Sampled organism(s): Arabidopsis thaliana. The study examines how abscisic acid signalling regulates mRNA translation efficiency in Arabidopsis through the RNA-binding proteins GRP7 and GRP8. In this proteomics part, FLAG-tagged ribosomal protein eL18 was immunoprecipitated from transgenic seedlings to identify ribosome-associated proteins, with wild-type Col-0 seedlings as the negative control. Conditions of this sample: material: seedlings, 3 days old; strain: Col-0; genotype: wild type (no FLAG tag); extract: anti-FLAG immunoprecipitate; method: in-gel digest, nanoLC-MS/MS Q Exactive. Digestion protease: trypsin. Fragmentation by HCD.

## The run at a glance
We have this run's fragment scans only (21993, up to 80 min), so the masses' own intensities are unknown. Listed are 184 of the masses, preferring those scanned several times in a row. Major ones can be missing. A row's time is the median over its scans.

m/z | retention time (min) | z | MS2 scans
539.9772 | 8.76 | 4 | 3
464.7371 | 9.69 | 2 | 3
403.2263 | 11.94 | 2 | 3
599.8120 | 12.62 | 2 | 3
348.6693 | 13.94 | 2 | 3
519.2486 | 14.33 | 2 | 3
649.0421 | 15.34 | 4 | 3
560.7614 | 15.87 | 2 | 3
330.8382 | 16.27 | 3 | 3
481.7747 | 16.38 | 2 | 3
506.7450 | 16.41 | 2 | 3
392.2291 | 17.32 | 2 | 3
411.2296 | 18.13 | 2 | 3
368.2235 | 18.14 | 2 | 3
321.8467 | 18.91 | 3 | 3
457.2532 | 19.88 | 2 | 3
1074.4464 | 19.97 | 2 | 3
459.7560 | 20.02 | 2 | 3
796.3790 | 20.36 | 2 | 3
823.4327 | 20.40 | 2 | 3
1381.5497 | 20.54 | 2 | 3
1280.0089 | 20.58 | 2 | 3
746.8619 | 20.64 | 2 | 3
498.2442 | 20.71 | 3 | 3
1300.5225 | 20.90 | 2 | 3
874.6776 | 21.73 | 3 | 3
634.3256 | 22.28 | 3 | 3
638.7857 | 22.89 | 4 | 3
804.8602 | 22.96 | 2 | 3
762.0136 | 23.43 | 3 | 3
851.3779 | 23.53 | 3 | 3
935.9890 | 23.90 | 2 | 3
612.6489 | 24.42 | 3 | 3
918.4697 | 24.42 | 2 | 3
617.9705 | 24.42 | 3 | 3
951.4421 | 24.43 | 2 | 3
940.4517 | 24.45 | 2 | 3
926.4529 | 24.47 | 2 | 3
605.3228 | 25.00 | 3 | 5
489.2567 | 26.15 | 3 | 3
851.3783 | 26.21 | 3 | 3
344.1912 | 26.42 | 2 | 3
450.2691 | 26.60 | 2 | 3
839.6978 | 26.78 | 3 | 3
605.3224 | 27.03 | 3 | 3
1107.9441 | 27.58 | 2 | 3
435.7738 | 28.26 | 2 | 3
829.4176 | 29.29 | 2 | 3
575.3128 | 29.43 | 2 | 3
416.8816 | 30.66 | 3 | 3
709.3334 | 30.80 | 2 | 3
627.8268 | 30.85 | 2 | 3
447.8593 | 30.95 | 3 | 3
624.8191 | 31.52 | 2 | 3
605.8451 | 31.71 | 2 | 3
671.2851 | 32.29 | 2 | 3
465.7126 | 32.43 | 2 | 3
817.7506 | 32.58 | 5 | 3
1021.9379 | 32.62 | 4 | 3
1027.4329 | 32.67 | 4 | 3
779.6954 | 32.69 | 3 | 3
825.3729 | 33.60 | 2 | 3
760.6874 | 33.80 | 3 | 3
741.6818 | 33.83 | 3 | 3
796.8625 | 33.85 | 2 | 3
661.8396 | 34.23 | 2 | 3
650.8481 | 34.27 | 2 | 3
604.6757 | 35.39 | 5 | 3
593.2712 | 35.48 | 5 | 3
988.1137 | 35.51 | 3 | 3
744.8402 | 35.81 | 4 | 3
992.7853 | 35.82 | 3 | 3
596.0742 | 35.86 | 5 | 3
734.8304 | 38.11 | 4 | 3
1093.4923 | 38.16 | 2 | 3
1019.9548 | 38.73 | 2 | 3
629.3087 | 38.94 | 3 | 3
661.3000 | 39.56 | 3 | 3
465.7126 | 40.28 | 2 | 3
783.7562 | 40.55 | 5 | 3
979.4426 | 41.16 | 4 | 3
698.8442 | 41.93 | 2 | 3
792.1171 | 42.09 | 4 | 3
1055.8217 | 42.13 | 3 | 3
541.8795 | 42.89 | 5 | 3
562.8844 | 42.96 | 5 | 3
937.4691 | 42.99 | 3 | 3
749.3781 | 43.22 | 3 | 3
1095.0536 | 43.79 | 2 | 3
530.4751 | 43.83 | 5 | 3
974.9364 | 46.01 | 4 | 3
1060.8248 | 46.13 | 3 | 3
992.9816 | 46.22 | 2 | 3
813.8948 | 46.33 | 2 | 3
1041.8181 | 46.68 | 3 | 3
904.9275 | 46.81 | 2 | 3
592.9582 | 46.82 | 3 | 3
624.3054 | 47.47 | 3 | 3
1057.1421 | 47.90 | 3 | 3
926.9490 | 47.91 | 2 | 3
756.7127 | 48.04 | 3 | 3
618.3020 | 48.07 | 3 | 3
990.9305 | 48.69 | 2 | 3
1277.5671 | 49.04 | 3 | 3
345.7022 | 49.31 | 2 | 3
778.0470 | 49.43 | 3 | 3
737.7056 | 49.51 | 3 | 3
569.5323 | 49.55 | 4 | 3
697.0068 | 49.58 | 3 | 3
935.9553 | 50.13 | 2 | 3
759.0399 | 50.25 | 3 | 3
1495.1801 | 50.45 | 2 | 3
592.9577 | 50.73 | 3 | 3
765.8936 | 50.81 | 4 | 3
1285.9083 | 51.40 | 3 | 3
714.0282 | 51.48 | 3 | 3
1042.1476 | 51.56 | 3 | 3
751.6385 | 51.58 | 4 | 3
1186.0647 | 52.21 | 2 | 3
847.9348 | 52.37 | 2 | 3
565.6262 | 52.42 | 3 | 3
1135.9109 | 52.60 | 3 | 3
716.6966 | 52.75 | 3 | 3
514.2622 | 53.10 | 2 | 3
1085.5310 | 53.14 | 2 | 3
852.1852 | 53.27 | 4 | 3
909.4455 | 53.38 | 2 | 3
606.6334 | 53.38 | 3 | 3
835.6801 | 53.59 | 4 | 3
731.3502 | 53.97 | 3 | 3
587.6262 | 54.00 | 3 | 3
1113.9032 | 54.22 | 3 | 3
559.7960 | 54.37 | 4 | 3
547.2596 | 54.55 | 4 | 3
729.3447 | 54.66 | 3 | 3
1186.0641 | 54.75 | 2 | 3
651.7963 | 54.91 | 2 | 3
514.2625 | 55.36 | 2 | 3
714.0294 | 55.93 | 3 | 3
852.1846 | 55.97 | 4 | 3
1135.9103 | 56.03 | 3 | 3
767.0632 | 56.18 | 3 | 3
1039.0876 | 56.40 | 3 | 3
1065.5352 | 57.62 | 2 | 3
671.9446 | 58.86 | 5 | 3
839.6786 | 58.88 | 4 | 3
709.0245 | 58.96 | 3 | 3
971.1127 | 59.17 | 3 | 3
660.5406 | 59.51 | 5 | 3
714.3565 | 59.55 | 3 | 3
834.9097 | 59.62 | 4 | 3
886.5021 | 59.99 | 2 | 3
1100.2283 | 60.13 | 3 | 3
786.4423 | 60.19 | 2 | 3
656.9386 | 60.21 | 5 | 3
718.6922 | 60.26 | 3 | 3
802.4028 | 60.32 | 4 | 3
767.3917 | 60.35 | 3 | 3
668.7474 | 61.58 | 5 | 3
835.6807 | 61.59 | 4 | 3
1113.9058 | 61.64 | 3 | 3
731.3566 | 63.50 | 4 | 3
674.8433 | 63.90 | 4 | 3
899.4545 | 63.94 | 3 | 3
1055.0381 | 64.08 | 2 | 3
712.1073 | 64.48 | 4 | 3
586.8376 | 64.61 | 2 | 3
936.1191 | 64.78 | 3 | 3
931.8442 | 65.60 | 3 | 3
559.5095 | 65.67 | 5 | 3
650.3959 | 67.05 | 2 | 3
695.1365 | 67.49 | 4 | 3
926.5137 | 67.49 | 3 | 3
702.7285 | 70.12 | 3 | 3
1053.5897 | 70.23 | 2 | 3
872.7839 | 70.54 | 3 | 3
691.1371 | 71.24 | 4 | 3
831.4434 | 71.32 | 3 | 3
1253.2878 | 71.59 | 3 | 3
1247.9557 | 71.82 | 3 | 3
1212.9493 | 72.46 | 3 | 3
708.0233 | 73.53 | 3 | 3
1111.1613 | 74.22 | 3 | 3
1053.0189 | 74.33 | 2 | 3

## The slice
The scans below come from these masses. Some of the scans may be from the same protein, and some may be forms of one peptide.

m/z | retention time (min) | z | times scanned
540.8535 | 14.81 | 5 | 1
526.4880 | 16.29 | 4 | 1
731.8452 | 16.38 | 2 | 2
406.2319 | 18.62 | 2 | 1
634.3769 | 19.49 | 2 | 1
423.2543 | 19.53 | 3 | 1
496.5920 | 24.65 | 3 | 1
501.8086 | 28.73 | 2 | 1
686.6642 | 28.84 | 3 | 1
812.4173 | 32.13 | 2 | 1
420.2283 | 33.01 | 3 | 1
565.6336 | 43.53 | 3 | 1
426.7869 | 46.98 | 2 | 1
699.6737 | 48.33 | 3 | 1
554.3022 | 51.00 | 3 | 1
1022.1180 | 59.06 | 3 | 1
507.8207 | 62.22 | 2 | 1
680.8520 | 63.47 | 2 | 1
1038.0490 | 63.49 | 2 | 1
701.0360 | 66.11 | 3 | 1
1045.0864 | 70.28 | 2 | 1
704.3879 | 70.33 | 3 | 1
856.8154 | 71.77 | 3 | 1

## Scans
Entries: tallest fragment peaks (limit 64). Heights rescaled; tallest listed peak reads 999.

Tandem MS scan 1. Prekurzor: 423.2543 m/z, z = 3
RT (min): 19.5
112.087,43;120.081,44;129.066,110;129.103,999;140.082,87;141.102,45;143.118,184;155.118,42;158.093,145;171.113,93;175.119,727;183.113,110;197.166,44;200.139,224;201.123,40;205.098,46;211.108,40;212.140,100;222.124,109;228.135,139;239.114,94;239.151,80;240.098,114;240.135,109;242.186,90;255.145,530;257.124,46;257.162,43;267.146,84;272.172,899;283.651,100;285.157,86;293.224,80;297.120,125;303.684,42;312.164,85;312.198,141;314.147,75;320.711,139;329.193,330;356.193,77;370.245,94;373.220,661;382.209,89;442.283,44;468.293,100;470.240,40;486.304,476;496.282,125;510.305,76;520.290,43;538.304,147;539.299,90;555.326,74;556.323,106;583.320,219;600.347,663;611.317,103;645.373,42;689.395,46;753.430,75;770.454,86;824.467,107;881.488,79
Peaks accounted for:
175.119 y1 +R
272.172 y2 +P
373.220 y3 +T
486.304 y4 +I
600.347 y5 +N
770.454 y7 +GL
242.186 b2 +IK
370.245 b3 +Q
555.326 b5 +QG
158.093 y1-NH3
255.145 y2-NH3
356.193 y3-NH3
468.293 y4-H2O
583.320 y5-NH3
753.430 y7-NH3
881.488 y8-NH3
538.304 b5-NH3
143.118 int. GL-CO
171.113 int. GL
200.139 int. LN-CO
228.135 int. LN
257.124 int. QQ
257.162 int. KQ
285.157 int. GLN
314.147 int. QQG
112.087 R-NH3 immonium
Proposed peptide: IKQQGLNITPR
Match probability: 0.95
Protein: Sucrose synthase 4 (SUS4, Q9LXL5)

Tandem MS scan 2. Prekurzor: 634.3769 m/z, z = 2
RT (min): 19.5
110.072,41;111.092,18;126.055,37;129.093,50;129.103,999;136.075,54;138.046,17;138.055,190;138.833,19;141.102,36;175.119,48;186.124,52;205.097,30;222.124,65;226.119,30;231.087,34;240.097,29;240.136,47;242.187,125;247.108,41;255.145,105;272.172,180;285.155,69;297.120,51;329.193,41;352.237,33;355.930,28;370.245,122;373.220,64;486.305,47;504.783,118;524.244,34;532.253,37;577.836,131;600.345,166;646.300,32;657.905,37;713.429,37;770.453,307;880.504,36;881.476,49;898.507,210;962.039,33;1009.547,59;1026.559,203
The same neutral mass as scan 1, at another charge and at about the same time. Recurring here: that scan's b2, b3, y1, y2, y3, y4, y5 and y7.
Peaks accounted for:
175.119 y1 +R
272.172 y2 +P
373.220 y3 +T
486.305 y4 +I
600.345 y5 +N
713.429 y6 +L
770.453 y7 +G
898.507 y8 +Q
577.836 y10(2+) +KQ
242.187 b2 +IK
370.245 b3 +Q
255.145 y2-NH3
880.504 y8-H2O
881.476 y8-NH3
1009.547 y9-NH3
504.783 y9-H2O(2+)
352.237 b3-H2O
285.155 int. GLN
Proposed peptide: IKQQGLNITPR
Match probability: 0.99
Protein: Sucrose synthase 4 (SUS4, Q9LXL5)

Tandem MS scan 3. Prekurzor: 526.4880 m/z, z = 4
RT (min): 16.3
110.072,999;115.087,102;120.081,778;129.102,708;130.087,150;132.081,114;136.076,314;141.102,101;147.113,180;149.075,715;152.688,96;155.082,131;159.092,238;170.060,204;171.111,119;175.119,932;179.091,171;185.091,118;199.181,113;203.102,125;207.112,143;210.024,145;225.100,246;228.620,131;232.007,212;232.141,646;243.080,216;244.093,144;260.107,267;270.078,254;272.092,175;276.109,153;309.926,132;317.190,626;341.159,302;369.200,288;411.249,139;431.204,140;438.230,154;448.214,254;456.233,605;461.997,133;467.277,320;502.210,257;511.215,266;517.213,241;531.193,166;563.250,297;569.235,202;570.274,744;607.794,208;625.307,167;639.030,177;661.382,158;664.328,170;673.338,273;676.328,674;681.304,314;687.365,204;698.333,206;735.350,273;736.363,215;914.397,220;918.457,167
Peaks accounted for: -
Proposed peptide: no confident match

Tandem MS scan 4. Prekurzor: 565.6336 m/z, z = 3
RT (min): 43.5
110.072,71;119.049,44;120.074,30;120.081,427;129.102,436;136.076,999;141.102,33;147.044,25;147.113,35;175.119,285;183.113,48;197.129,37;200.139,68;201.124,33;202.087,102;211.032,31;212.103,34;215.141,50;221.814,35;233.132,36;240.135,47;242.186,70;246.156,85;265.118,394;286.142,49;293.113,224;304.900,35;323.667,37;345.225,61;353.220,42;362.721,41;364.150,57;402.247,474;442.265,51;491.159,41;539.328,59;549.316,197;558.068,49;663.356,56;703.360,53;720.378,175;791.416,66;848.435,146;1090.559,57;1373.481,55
Peaks accounted for:
175.119 y1 +R
246.156 y2 +A
345.225 y3 +V
402.247 y4 +G
549.316 y5 +F
663.356 y6 +N
720.378 y7 +G
791.416 y8 +A
848.435 y9 +G
293.113 b2 +YE
323.667 y6-NH3(2+)
703.360 y7-NH3
265.118 a2
286.142 int. DLG
442.265 int. VVKD
120.081 F immonium
136.076 Y immonium
Proposed peptide: YEVVKDLGAGNFGVAR
Match probability: 0.99
Protein: Serine/threonine-protein kinase SRK2H (SRK2H, Q9FFP9)

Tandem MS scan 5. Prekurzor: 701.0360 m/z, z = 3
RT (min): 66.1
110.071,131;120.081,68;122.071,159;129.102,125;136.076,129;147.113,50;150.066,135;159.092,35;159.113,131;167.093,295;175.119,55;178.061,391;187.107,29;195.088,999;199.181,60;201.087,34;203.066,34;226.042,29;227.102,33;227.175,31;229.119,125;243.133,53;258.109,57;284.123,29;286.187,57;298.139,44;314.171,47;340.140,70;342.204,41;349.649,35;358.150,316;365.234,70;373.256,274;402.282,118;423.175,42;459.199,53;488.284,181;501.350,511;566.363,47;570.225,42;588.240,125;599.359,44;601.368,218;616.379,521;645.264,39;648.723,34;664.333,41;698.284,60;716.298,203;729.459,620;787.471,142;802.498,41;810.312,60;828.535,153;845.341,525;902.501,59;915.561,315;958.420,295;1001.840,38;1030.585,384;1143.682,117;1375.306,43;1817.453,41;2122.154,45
Peaks accounted for:
147.113 y1 +K
402.282 y3 +VR
501.350 y4 +V
616.379 y5 +D
729.459 y6 +L
365.234 y6(2+)
828.535 y7 +V
915.561 y8 +S
1030.585 y9 +D
1143.682 y10 +I
195.088 b2 +GH
358.150 b3 +Y
459.199 b4 +T
588.240 b5 +E
645.264 b6 +G
716.298 b7 +A
845.341 b8 +E
423.175 b8(2+)
958.420 b9 +L
129.102 y1-H2O
286.187 y2-NH3
599.359 y5-NH3
340.140 b3-H2O
570.225 b5-H2O
698.284 b7-H2O
349.649 b7-H2O(2+)
167.093 a2
159.113 int. SV-CO
187.107 int. SV
199.181 int. LI-CO
201.087 int. AE
203.066 int. DS
227.175 int. LI
229.119 int. ID
243.133 int. EL
258.109 int. EGA
314.171 int. AEL
342.204 int. LID
110.071 H immonium
136.076 Y immonium
Proposed peptide: GHYTEGAELIDSVLDVVRK
Match probability: 0.99
Protein: Tubulin beta-8 chain (TUBB8, P29516) (or a close relative)

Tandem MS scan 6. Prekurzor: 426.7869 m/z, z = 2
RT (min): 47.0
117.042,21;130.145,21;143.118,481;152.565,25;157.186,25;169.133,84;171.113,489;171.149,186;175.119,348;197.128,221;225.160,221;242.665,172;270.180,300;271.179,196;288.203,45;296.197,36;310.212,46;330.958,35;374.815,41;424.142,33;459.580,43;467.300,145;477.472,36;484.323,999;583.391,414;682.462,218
Peaks accounted for:
175.119 y1 +R
288.203 y2 +I
484.323 y4 +PV
242.665 y4(2+)
583.391 y5 +V
682.462 y6 +V
171.113 b2 +GL
270.180 b3 +V
271.179 y2-NH3
467.300 y4-NH3
143.118 a2
169.133 int. VP-CO
197.128 int. VP
296.197 int. VVP
310.212 int. PVI
Proposed peptide: GLVVPVIR
Match probability: 0.75
Other possibilities: something else (0.25)
Protein: Dihydrolipoyllysine-residue succinyltransferase component of 2-oxoglutarate dehydrogenase complex 1, mitochondrial (At5g55070, Q9FLQ4) (or a close relative), if the peptide is right

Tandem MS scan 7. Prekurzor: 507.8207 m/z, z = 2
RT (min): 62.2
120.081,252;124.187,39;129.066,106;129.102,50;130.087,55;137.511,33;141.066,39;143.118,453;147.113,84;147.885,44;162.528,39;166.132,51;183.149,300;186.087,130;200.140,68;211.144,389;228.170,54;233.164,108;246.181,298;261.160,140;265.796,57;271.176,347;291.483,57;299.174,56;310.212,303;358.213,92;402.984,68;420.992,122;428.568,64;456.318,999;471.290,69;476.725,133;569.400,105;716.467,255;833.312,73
Peaks accounted for:
147.113 y1 +K
246.181 y2 +V
456.318 y4 +PL
569.400 y5 +L
716.467 y6 +F
129.066 b2 +AG
186.087 b3 +G
299.174 b4 +I
129.102 y1-H2O
130.087 y1-NH3
228.170 y2-H2O
271.176 a4
183.149 int. LP-CO
211.144 int. LP
233.164 int. IF-CO
261.160 int. IF
310.212 int. PLV
358.213 int. FLP
120.081 F immonium
Proposed peptide: AGGIFLPLVK
Match probability: 0.95
Protein: Dicarboxylate transporter 1, chloroplastic (DIT1, Q9LXV3)

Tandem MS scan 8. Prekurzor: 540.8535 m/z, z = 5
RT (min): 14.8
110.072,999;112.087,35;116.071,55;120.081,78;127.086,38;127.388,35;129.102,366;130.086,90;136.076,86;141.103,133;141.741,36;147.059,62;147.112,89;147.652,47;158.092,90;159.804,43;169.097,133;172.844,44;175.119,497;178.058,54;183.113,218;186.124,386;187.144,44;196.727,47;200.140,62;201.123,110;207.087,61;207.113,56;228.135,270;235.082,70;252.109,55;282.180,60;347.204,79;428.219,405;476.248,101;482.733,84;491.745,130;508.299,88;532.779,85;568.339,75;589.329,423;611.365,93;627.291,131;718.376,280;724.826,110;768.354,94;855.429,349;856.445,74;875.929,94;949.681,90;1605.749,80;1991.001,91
Peaks accounted for:
175.119 y1 +R
347.204 y3 +TA
476.248 y4 +E
589.329 y5 +L
718.376 y6 +E
855.429 y7 +H
428.219 y7(2+)
228.135 b2 +LN
627.291 b11(2+)
158.092 y1-NH3
200.140 a2
183.113 int. LS-H2O
201.123 int. LS
252.109 int. NH
110.072 H immonium
112.087 R-NH3 immonium
Proposed peptide: LNIEC[+57.0215]NHATLSGHTC[+57.0215]HHELETAR
Match probability: 0.90
Protein: Xylose isomerase (XYLA, Q9FKK7)

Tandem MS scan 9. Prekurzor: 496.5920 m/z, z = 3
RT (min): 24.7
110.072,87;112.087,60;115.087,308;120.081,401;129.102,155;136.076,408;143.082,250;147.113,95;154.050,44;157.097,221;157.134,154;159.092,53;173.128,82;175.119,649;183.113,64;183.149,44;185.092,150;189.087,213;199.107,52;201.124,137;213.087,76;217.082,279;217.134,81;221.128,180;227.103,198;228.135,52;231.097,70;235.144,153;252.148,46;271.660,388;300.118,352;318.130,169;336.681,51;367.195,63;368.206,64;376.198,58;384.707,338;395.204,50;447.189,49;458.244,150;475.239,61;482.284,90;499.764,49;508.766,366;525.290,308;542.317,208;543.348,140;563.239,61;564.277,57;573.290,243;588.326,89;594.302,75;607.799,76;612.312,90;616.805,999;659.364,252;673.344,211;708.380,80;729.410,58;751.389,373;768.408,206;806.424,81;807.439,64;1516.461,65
Peaks accounted for:
175.119 y1 +R
542.317 y4 +PNR
271.660 y4(2+)
768.408 y6 +PE
384.707 y6(2+)
458.244 y7(2+) +F
508.766 y8(2+) +T
573.290 b6
525.290 y4-NH3
751.389 y6-NH3
376.198 y6-NH3(2+)
499.764 y8-H2O(2+)
564.277 y9-H2O(2+)
368.206 int. PNR
594.302 int. PEPNR
112.087 R-NH3 immonium
120.081 F immonium
Proposed peptide: SAIAETFPEPNRR
Match probability: 0.80
Other possibilities: SIAAETFPEPNRR (0.05)
These differ by one swap of neighbours.
Protein: Rho GTPase-activating protein 7 (ROPGAP7, Q8RWQ4), if the peptide is right

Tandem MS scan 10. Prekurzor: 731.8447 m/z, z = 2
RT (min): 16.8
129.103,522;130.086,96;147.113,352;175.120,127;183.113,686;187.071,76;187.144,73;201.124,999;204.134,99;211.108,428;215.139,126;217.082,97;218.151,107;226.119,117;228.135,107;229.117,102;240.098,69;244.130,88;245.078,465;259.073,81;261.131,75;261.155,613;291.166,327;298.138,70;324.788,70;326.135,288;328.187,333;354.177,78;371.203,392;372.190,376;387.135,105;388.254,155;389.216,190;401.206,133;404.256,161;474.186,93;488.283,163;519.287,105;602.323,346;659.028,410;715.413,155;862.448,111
Peaks accounted for:
147.113 y1 +K
261.155 y2 +N
389.216 y3 +Q
488.283 y4 +V
602.323 y5 +N
715.413 y6 +I
862.448 y7 +M[+15.9949]
229.117 b2 +EV
129.103 y1-H2O
130.086 y1-NH3
244.130 y2-NH3
371.203 y3-H2O
372.190 y3-NH3
211.108 b2-H2O
326.135 b3-H2O
201.124 a2
217.082 int. DE-CO
228.135 int. IN
245.078 int. DE
Proposed peptide: EVDEQM[+15.9949]INVQNK
Match probability: 0.50
Other possibilities: EVDEQM[+15.9949]LNVQNK (0.50)
The sequence fits with Ile and with Leu.
Protein: Tubulin beta-8 chain (TUBB8, P29516) (or a close relative)

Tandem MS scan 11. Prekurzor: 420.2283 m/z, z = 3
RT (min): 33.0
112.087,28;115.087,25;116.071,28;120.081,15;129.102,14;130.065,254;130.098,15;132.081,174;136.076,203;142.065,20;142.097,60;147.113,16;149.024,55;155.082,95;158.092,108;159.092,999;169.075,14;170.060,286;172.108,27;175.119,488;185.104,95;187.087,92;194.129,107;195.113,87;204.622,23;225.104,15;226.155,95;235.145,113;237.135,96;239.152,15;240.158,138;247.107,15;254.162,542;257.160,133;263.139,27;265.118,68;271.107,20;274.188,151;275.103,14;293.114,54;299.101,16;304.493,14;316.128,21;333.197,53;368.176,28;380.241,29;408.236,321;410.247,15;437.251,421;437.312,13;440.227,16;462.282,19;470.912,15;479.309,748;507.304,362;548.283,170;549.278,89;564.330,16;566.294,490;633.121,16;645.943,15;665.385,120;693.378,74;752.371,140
Peaks accounted for:
175.119 y1 +R
274.188 y2 +V
437.251 y3 +Y
566.294 y4 +E
752.371 y5 +W
254.162 b2 +PR
408.236 b4 +PG
204.622 b4(2+)
507.304 b5 +V
693.378 b6 +W
158.092 y1-NH3
257.160 y2-NH3
548.283 y4-H2O
368.176 y5-NH3(2+)
237.135 b2-NH3
380.241 a4
479.309 a5
665.385 a6
155.082 int. PG
235.145 int. YV-CO
263.139 int. YV
265.118 int. EY-CO
275.103 int. EY-H2O
293.114 int. EY
316.128 int. WE
440.227 int. PGVW
112.087 R-NH3 immonium
136.076 Y immonium
159.092 W immonium
Proposed peptide: PRPGVWEYVR
Match probability: 0.99
Protein: Sucrose synthase 4 (SUS4, Q9LXL5) (or a close relative)

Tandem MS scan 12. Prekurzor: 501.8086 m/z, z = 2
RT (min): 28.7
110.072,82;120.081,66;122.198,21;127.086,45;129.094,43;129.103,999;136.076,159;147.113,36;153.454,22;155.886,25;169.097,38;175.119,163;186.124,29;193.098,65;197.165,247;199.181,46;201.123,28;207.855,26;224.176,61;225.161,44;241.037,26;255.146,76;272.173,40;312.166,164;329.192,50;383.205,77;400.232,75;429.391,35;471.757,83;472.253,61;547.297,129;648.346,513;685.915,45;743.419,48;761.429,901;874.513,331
Peaks accounted for:
175.119 y1 +R
272.173 y2 +P
329.192 y3 +G
400.232 y4 +A
547.297 y5 +F
648.346 y6 +T
761.429 y7 +L
874.513 y8 +L
255.146 y2-NH3
312.166 y3-NH3
383.205 y4-NH3
743.419 y7-H2O
224.176 b2-H2O
225.161 b2-NH3
120.081 F immonium
Proposed peptide: KLLTFAGPR
Match probability: 0.99
Protein: Protein HIGH CHLOROPHYLL FLUORESCENCE PHENOTYPE 244, chloroplastic (HCF244, O65502)

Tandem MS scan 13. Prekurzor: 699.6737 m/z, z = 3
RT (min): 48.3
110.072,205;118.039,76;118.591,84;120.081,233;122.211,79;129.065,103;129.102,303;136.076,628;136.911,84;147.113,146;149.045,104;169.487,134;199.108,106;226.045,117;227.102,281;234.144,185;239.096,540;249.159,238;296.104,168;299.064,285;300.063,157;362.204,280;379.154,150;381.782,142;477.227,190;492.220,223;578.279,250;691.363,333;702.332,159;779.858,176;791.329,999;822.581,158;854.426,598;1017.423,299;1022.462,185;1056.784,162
Peaks accounted for: -
Proposed peptide: unidentified

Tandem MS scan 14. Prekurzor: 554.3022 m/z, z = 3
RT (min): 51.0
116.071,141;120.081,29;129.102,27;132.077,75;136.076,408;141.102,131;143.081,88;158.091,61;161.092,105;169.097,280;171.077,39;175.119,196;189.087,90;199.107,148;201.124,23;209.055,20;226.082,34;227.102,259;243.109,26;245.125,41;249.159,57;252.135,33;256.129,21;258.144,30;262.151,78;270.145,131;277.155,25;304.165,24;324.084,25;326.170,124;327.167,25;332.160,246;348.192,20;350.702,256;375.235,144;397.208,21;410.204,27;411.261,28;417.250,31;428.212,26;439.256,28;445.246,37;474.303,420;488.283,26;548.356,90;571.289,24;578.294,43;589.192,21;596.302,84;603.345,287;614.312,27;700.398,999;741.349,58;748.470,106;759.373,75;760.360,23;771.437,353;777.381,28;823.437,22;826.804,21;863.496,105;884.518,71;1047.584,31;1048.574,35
Peaks accounted for:
175.119 y1 +R
262.151 y2 +S
375.235 y3 +L
474.303 y4 +V
603.345 y5 +E
700.398 y6 +P
350.702 y6(2+)
771.437 y7 +A
884.518 y8 +I
1047.584 y9 +Y
189.087 b2 +ST
614.312 b7
777.381 b8 +Y
158.091 y1-NH3
245.125 y2-NH3
171.077 b2-H2O
270.145 b3-H2O
327.167 b4-H2O
428.212 b5-H2O
596.302 b7-H2O
759.373 b8-H2O
161.092 a2
141.102 int. PA-CO
169.097 int. PA
199.107 int. TP
201.124 int. TV
227.102 int. PE
249.159 int. YI-CO
256.129 int. GTP
258.144 int. TVG
277.155 int. YI
326.170 int. PEV
332.160 int. PAY
348.192 int. AYI
397.208 int. APEV
439.256 int. PEVL
445.246 int. PAYI
136.076 Y immonium
Proposed peptide: STVGTPAYIAPEVLSR
Match probability: 0.99
Protein: Serine/threonine-protein kinase SRK2H (SRK2H, Q9FFP9) (or a close relative)

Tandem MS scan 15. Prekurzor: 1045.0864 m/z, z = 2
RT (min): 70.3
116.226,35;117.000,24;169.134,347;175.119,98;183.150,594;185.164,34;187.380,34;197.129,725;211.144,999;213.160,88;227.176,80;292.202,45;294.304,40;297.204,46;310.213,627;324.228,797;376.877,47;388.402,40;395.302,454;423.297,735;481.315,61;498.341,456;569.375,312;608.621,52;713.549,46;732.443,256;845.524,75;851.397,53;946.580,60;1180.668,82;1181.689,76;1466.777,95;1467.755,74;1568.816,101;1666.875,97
Peaks accounted for:
175.119 y1 +R
498.341 y4 +PLI
569.375 y5 +A
732.443 y6 +Y
845.524 y7 +L
946.580 y8 +T
1180.668 y10 +FS
1466.777 y13 +GND
1666.875 y15 +VT
197.129 b2 +VP
310.213 b3 +L
423.297 b4 +I
481.315 y4-NH3
292.202 b3-H2O
169.134 a2
395.302 a4
183.150 int. PL-CO
185.164 int. IV-CO
211.144 int. PL
213.160 int. IV
227.176 int. LI
324.228 int. PLI
Proposed peptide: VPLIVTGNDFSTLYAPLIR
Match probability: 0.99
Protein: Ribulose bisphosphate carboxylase/oxygenase activase, chloroplastic (At1g73110, A0A5S9WTY3)

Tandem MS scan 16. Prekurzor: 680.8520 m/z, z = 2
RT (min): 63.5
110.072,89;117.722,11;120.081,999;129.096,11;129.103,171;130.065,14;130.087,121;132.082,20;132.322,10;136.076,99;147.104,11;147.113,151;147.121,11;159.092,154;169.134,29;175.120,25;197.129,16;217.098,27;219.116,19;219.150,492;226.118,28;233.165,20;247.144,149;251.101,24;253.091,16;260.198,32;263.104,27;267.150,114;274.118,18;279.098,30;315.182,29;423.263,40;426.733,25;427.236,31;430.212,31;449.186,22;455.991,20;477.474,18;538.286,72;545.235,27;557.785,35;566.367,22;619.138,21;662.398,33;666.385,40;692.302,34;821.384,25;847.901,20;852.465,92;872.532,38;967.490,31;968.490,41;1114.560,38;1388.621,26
Peaks accounted for:
147.113 y1 +K
260.198 y2 +L
423.263 y3 +Y
538.286 y4 +D
666.385 y5 +K
852.465 y6 +W
426.733 y6(2+)
967.490 y7 +D
1114.560 y8 +F
557.785 y8(2+)
247.144 b2 +VF
129.103 y1-H2O
130.087 y1-NH3
219.150 a2
251.101 int. DY-CO
263.104 int. FD
279.098 int. DY
315.182 int. WK
430.212 int. DWK
449.186 int. FDW
545.235 int. DWKD
120.081 F immonium
136.076 Y immonium
159.092 W immonium
Proposed peptide: VFFDWKDYLK
Match probability: 0.75
Other possibilities: something else (0.25)

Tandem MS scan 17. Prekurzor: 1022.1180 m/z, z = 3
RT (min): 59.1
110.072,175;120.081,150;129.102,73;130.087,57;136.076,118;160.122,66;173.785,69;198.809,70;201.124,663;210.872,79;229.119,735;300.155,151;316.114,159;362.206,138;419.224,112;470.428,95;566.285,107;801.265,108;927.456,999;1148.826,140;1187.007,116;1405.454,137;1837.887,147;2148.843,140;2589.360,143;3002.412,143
Peaks accounted for:
362.206 y4
419.224 y5 +G
927.456 y9
229.119 b2 +VE
300.155 b3 +A
129.102 y1-H2O
130.087 y1-NH3
201.124 a2
316.114 int. AED
120.081 F immonium
136.076 Y immonium
Proposed peptide: VEAEDVGVYYC[+57.0215]M[+15.9949]QQREYPYTFGGGTK as its M+1 isotope
Match probability: 0.30
Other possibilities: VEAEDVGVYYC[+57.0215]M[+15.9949]Q[+0.9840]QREYPYTFGGGTK (0.15); VEAEDVGVYYC[+57.0215]M[+15.9949]QQ[+0.9840]REYPYTFGGGTK (0.15); something else (0.40)
The extra dalton could be deamidation or an isotope peak.

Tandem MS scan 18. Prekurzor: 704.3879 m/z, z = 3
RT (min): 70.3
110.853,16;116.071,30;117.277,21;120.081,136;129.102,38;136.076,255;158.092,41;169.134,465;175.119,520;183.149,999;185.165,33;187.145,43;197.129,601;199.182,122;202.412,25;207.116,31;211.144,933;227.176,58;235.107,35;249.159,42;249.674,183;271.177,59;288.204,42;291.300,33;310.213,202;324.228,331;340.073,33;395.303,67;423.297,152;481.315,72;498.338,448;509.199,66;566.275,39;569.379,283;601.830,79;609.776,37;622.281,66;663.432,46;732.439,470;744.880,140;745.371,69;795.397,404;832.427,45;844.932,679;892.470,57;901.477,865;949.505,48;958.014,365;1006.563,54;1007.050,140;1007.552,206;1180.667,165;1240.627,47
Relative to scan 15, this peptide measures about 21.98 Da heavier. The peaks in common include scan 15's b2, b3, b4, y1, y4, y5, y6 and y10.
Peaks accounted for:
175.119 y1 +R
288.204 y2 +I
498.338 y4 +PL
249.674 y4(2+)
569.379 y5 +A
732.439 y6 +Y
1180.667 y10
744.880 y13(2+) +GND[+21.9819]
795.397 y14(2+) +T
844.932 y15(2+) +V
901.477 y16(2+) +I
958.014 y17(2+) +L
1006.563 y18(2+) +P
197.129 b2 +VP
310.213 b3 +L
423.297 b4 +I
158.092 y1-NH3
271.177 y2-NH3
481.315 y4-NH3
892.470 y16-H2O(2+)
949.505 y17-NH3(2+)
169.134 a2
395.303 a4
183.149 int. PL-CO
199.182 int. LI-CO
211.144 int. PL
227.176 int. LI
235.107 int. FS
324.228 int. PLI
120.081 F immonium
136.076 Y immonium
Proposed peptide: VPLIVTGNDFSTLYAPLIR, carrying a sodium ion in place of a proton (+21.982 Da) at an undetermined site
Match probability: 0.90
Protein: Ribulose bisphosphate carboxylase/oxygenase activase, chloroplastic (At1g73110, A0A5S9WTY3)

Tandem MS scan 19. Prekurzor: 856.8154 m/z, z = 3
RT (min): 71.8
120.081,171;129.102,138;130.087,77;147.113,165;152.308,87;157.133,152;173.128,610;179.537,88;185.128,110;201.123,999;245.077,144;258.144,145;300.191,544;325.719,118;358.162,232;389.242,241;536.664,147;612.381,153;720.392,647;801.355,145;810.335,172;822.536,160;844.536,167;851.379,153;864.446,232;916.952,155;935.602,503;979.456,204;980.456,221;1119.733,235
Peaks accounted for:
147.113 y1 +K
389.242 y3 +LE
720.392 y6 +PSF
864.446 y8 +GS
201.123 b2 +SL
300.191 b3 +V
612.381 b6 +VGR
935.602 b9 +PIL
1119.733 b11 +LA
129.102 y1-H2O
130.087 y1-NH3
258.144 y2-H2O
173.128 a2
157.133 int. LA-CO
185.128 int. LA
245.077 int. ED
358.162 int. LED
120.081 F immonium
Proposed peptide: SLVVGRPILLALEDIDGSPSFLEK
Match probability: 0.90
Protein: Rho GTPase-activating protein 7 (ROPGAP7, Q8RWQ4)

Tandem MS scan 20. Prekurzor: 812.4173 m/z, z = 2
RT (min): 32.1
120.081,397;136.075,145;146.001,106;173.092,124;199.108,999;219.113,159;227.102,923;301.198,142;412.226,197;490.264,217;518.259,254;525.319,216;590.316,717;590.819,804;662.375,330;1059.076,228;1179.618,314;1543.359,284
Peaks accounted for:
412.226 y4
525.319 y5 +I
662.375 y6 +H
1179.618 y11
590.316 y11(2+)
219.113 b2 +FA
518.259 int. PSGYL
120.081 F immonium
136.075 Y immonium
590.819 y11(2+) isotope
Proposed peptide: FAPEPSGYLHIGHAK
Match probability: 0.90
Protein: Glutamate--tRNA ligase, cytoplasmic (At5g26710, O82462)

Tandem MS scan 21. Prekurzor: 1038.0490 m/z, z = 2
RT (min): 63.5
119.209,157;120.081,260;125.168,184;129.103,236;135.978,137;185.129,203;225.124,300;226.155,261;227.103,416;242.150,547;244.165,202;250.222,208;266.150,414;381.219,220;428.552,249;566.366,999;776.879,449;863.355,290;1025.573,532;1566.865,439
Peaks accounted for: -
Proposed peptide: no reliable match

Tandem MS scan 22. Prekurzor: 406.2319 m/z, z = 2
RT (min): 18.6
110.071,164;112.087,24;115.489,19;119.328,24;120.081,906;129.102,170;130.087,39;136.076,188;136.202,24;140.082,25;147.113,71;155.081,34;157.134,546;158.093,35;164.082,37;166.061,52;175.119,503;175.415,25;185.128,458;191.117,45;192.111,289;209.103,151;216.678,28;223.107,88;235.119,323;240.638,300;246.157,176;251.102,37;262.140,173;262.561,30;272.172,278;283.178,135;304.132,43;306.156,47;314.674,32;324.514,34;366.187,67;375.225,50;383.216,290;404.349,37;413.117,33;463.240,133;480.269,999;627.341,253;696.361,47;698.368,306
Peaks accounted for:
175.119 y1 +R
246.157 y2 +A
383.216 y3 +H
480.269 y4 +P
240.638 y4(2+)
627.341 y5 +F
698.368 y6 +A
185.128 b2 +IA
158.093 y1-NH3
366.187 y3-NH3
463.240 y4-NH3
157.134 a2
209.103 int. HA
235.119 int. PH
306.156 int. PHA
110.071 H immonium
112.087 R-NH3 immonium
120.081 F immonium
Proposed peptide: IAFPHAR
Match probability: 0.95
Protein: Chloroplastic ATP-dependent Clp protease proteolytic subunit 1 (clpP1, P56772)

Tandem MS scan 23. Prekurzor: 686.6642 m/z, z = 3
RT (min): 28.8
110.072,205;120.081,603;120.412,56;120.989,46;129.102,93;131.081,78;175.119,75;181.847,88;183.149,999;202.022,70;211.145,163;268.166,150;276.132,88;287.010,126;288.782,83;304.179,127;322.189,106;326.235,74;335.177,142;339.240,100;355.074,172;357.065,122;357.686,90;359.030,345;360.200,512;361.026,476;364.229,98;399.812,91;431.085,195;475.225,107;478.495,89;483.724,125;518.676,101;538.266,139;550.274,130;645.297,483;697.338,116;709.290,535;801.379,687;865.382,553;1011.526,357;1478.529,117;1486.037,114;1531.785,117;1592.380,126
Peaks accounted for:
175.119 y1 +R
709.290 y6
865.382 y8 +GV
538.266 y10(2+) +PI
322.189 b3 +ALH
550.274 b6 +GGN
697.338 b7 +F
645.297 y6-CH4SO
1011.526 y10-CH4SO
304.179 b3-H2O
483.724 b10-NH3(2+)
268.166 int. PIG
110.072 H immonium
120.081 F immonium
Proposed peptide: ALHGGNFQGTPIGVAM[+15.9949]DNSR
Match probability: 0.90
Protein: Phenylalanine ammonia-lyase 4 (PAL4, Q9SS45)

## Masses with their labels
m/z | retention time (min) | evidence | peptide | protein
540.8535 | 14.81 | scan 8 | LNIEC[+57.0215]NHATLSGHTC[+57.0215]HHELETAR | XYLA
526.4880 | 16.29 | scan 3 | unlabelled | -
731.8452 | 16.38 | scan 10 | EVDEQM[+15.9949]INVQNK (I or L uncertain) | TUBB8 (or a close relative)
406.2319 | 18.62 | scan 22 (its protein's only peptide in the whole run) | IAFPHAR | clpP1 (rests on one peptide)
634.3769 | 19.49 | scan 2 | IKQQGLNITPR | SUS4
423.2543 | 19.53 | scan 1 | IKQQGLNITPR | SUS4
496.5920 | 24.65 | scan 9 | SAIAETFPEPNRR (uncertain) | ROPGAP7, if the peptide is right
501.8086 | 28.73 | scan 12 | KLLTFAGPR | HCF244
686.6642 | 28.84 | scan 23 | ALHGGNFQGTPIGVAM[+15.9949]DNSR | PAL4
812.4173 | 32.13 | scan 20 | FAPEPSGYLHIGHAK | At5g26710
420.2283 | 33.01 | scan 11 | PRPGVWEYVR | SUS4 (or a close relative)
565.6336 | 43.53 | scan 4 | YEVVKDLGAGNFGVAR | SRK2H
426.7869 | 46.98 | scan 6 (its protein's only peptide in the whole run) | GLVVPVIR (uncertain) | At5g55070 (or a close relative), if the peptide is right (rests on one peptide)
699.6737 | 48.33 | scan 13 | unlabelled | -
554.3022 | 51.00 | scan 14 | STVGTPAYIAPEVLSR | SRK2H (or a close relative)
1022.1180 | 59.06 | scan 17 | VEAEDVGVYYC[+57.0215]M[+15.9949]QQREYPYTFGGGTK as its M+1 isotope (only a guess) | -
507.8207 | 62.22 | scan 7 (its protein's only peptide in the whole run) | AGGIFLPLVK | DIT1 (rests on one peptide)
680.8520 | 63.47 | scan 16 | VFFDWKDYLK (uncertain) | -
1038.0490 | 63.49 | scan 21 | unlabelled | -
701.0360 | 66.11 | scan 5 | GHYTEGAELIDSVLDVVRK | TUBB8 (or a close relative)
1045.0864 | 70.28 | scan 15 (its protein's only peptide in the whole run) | VPLIVTGNDFSTLYAPLIR | Ribulose bisphosphate carboxylase/oxygenase activase, chloroplastic (A0A5S9WTY3) (rests on one peptide)
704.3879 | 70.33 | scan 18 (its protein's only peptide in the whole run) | VPLIVTGNDFSTLYAPLIR + a sodium ion in place of a proton (+21.982 Da) (site open) | Ribulose bisphosphate carboxylase/oxygenase activase, chloroplastic (A0A5S9WTY3) (rests on one peptide)
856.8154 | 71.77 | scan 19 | SLVVGRPILLALEDIDGSPSFLEK | ROPGAP7

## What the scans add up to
- Scans 1, 2 and 11: 2 peptides of Sucrose synthase 4 (SUS4, Q9LXL5). These scans cover residues 92-101 and 323-333 of its 808 residues. 1 of the peptides could also come from a close relative.
- Scans 4 and 14: 2 peptides of Serine/threonine-protein kinase SRK2H (SRK2H, Q9FFP9). These scans cover residues 4-19 and 158-173 of its 360 residues. 1 of the peptides could also come from a close relative.
- Scans 5 and 10: 2 peptides of Tubulin beta-8 chain (TUBB8, P29516). These scans cover residues 104-122 and 325-336 of its 449 residues. Each could also come from a close relative.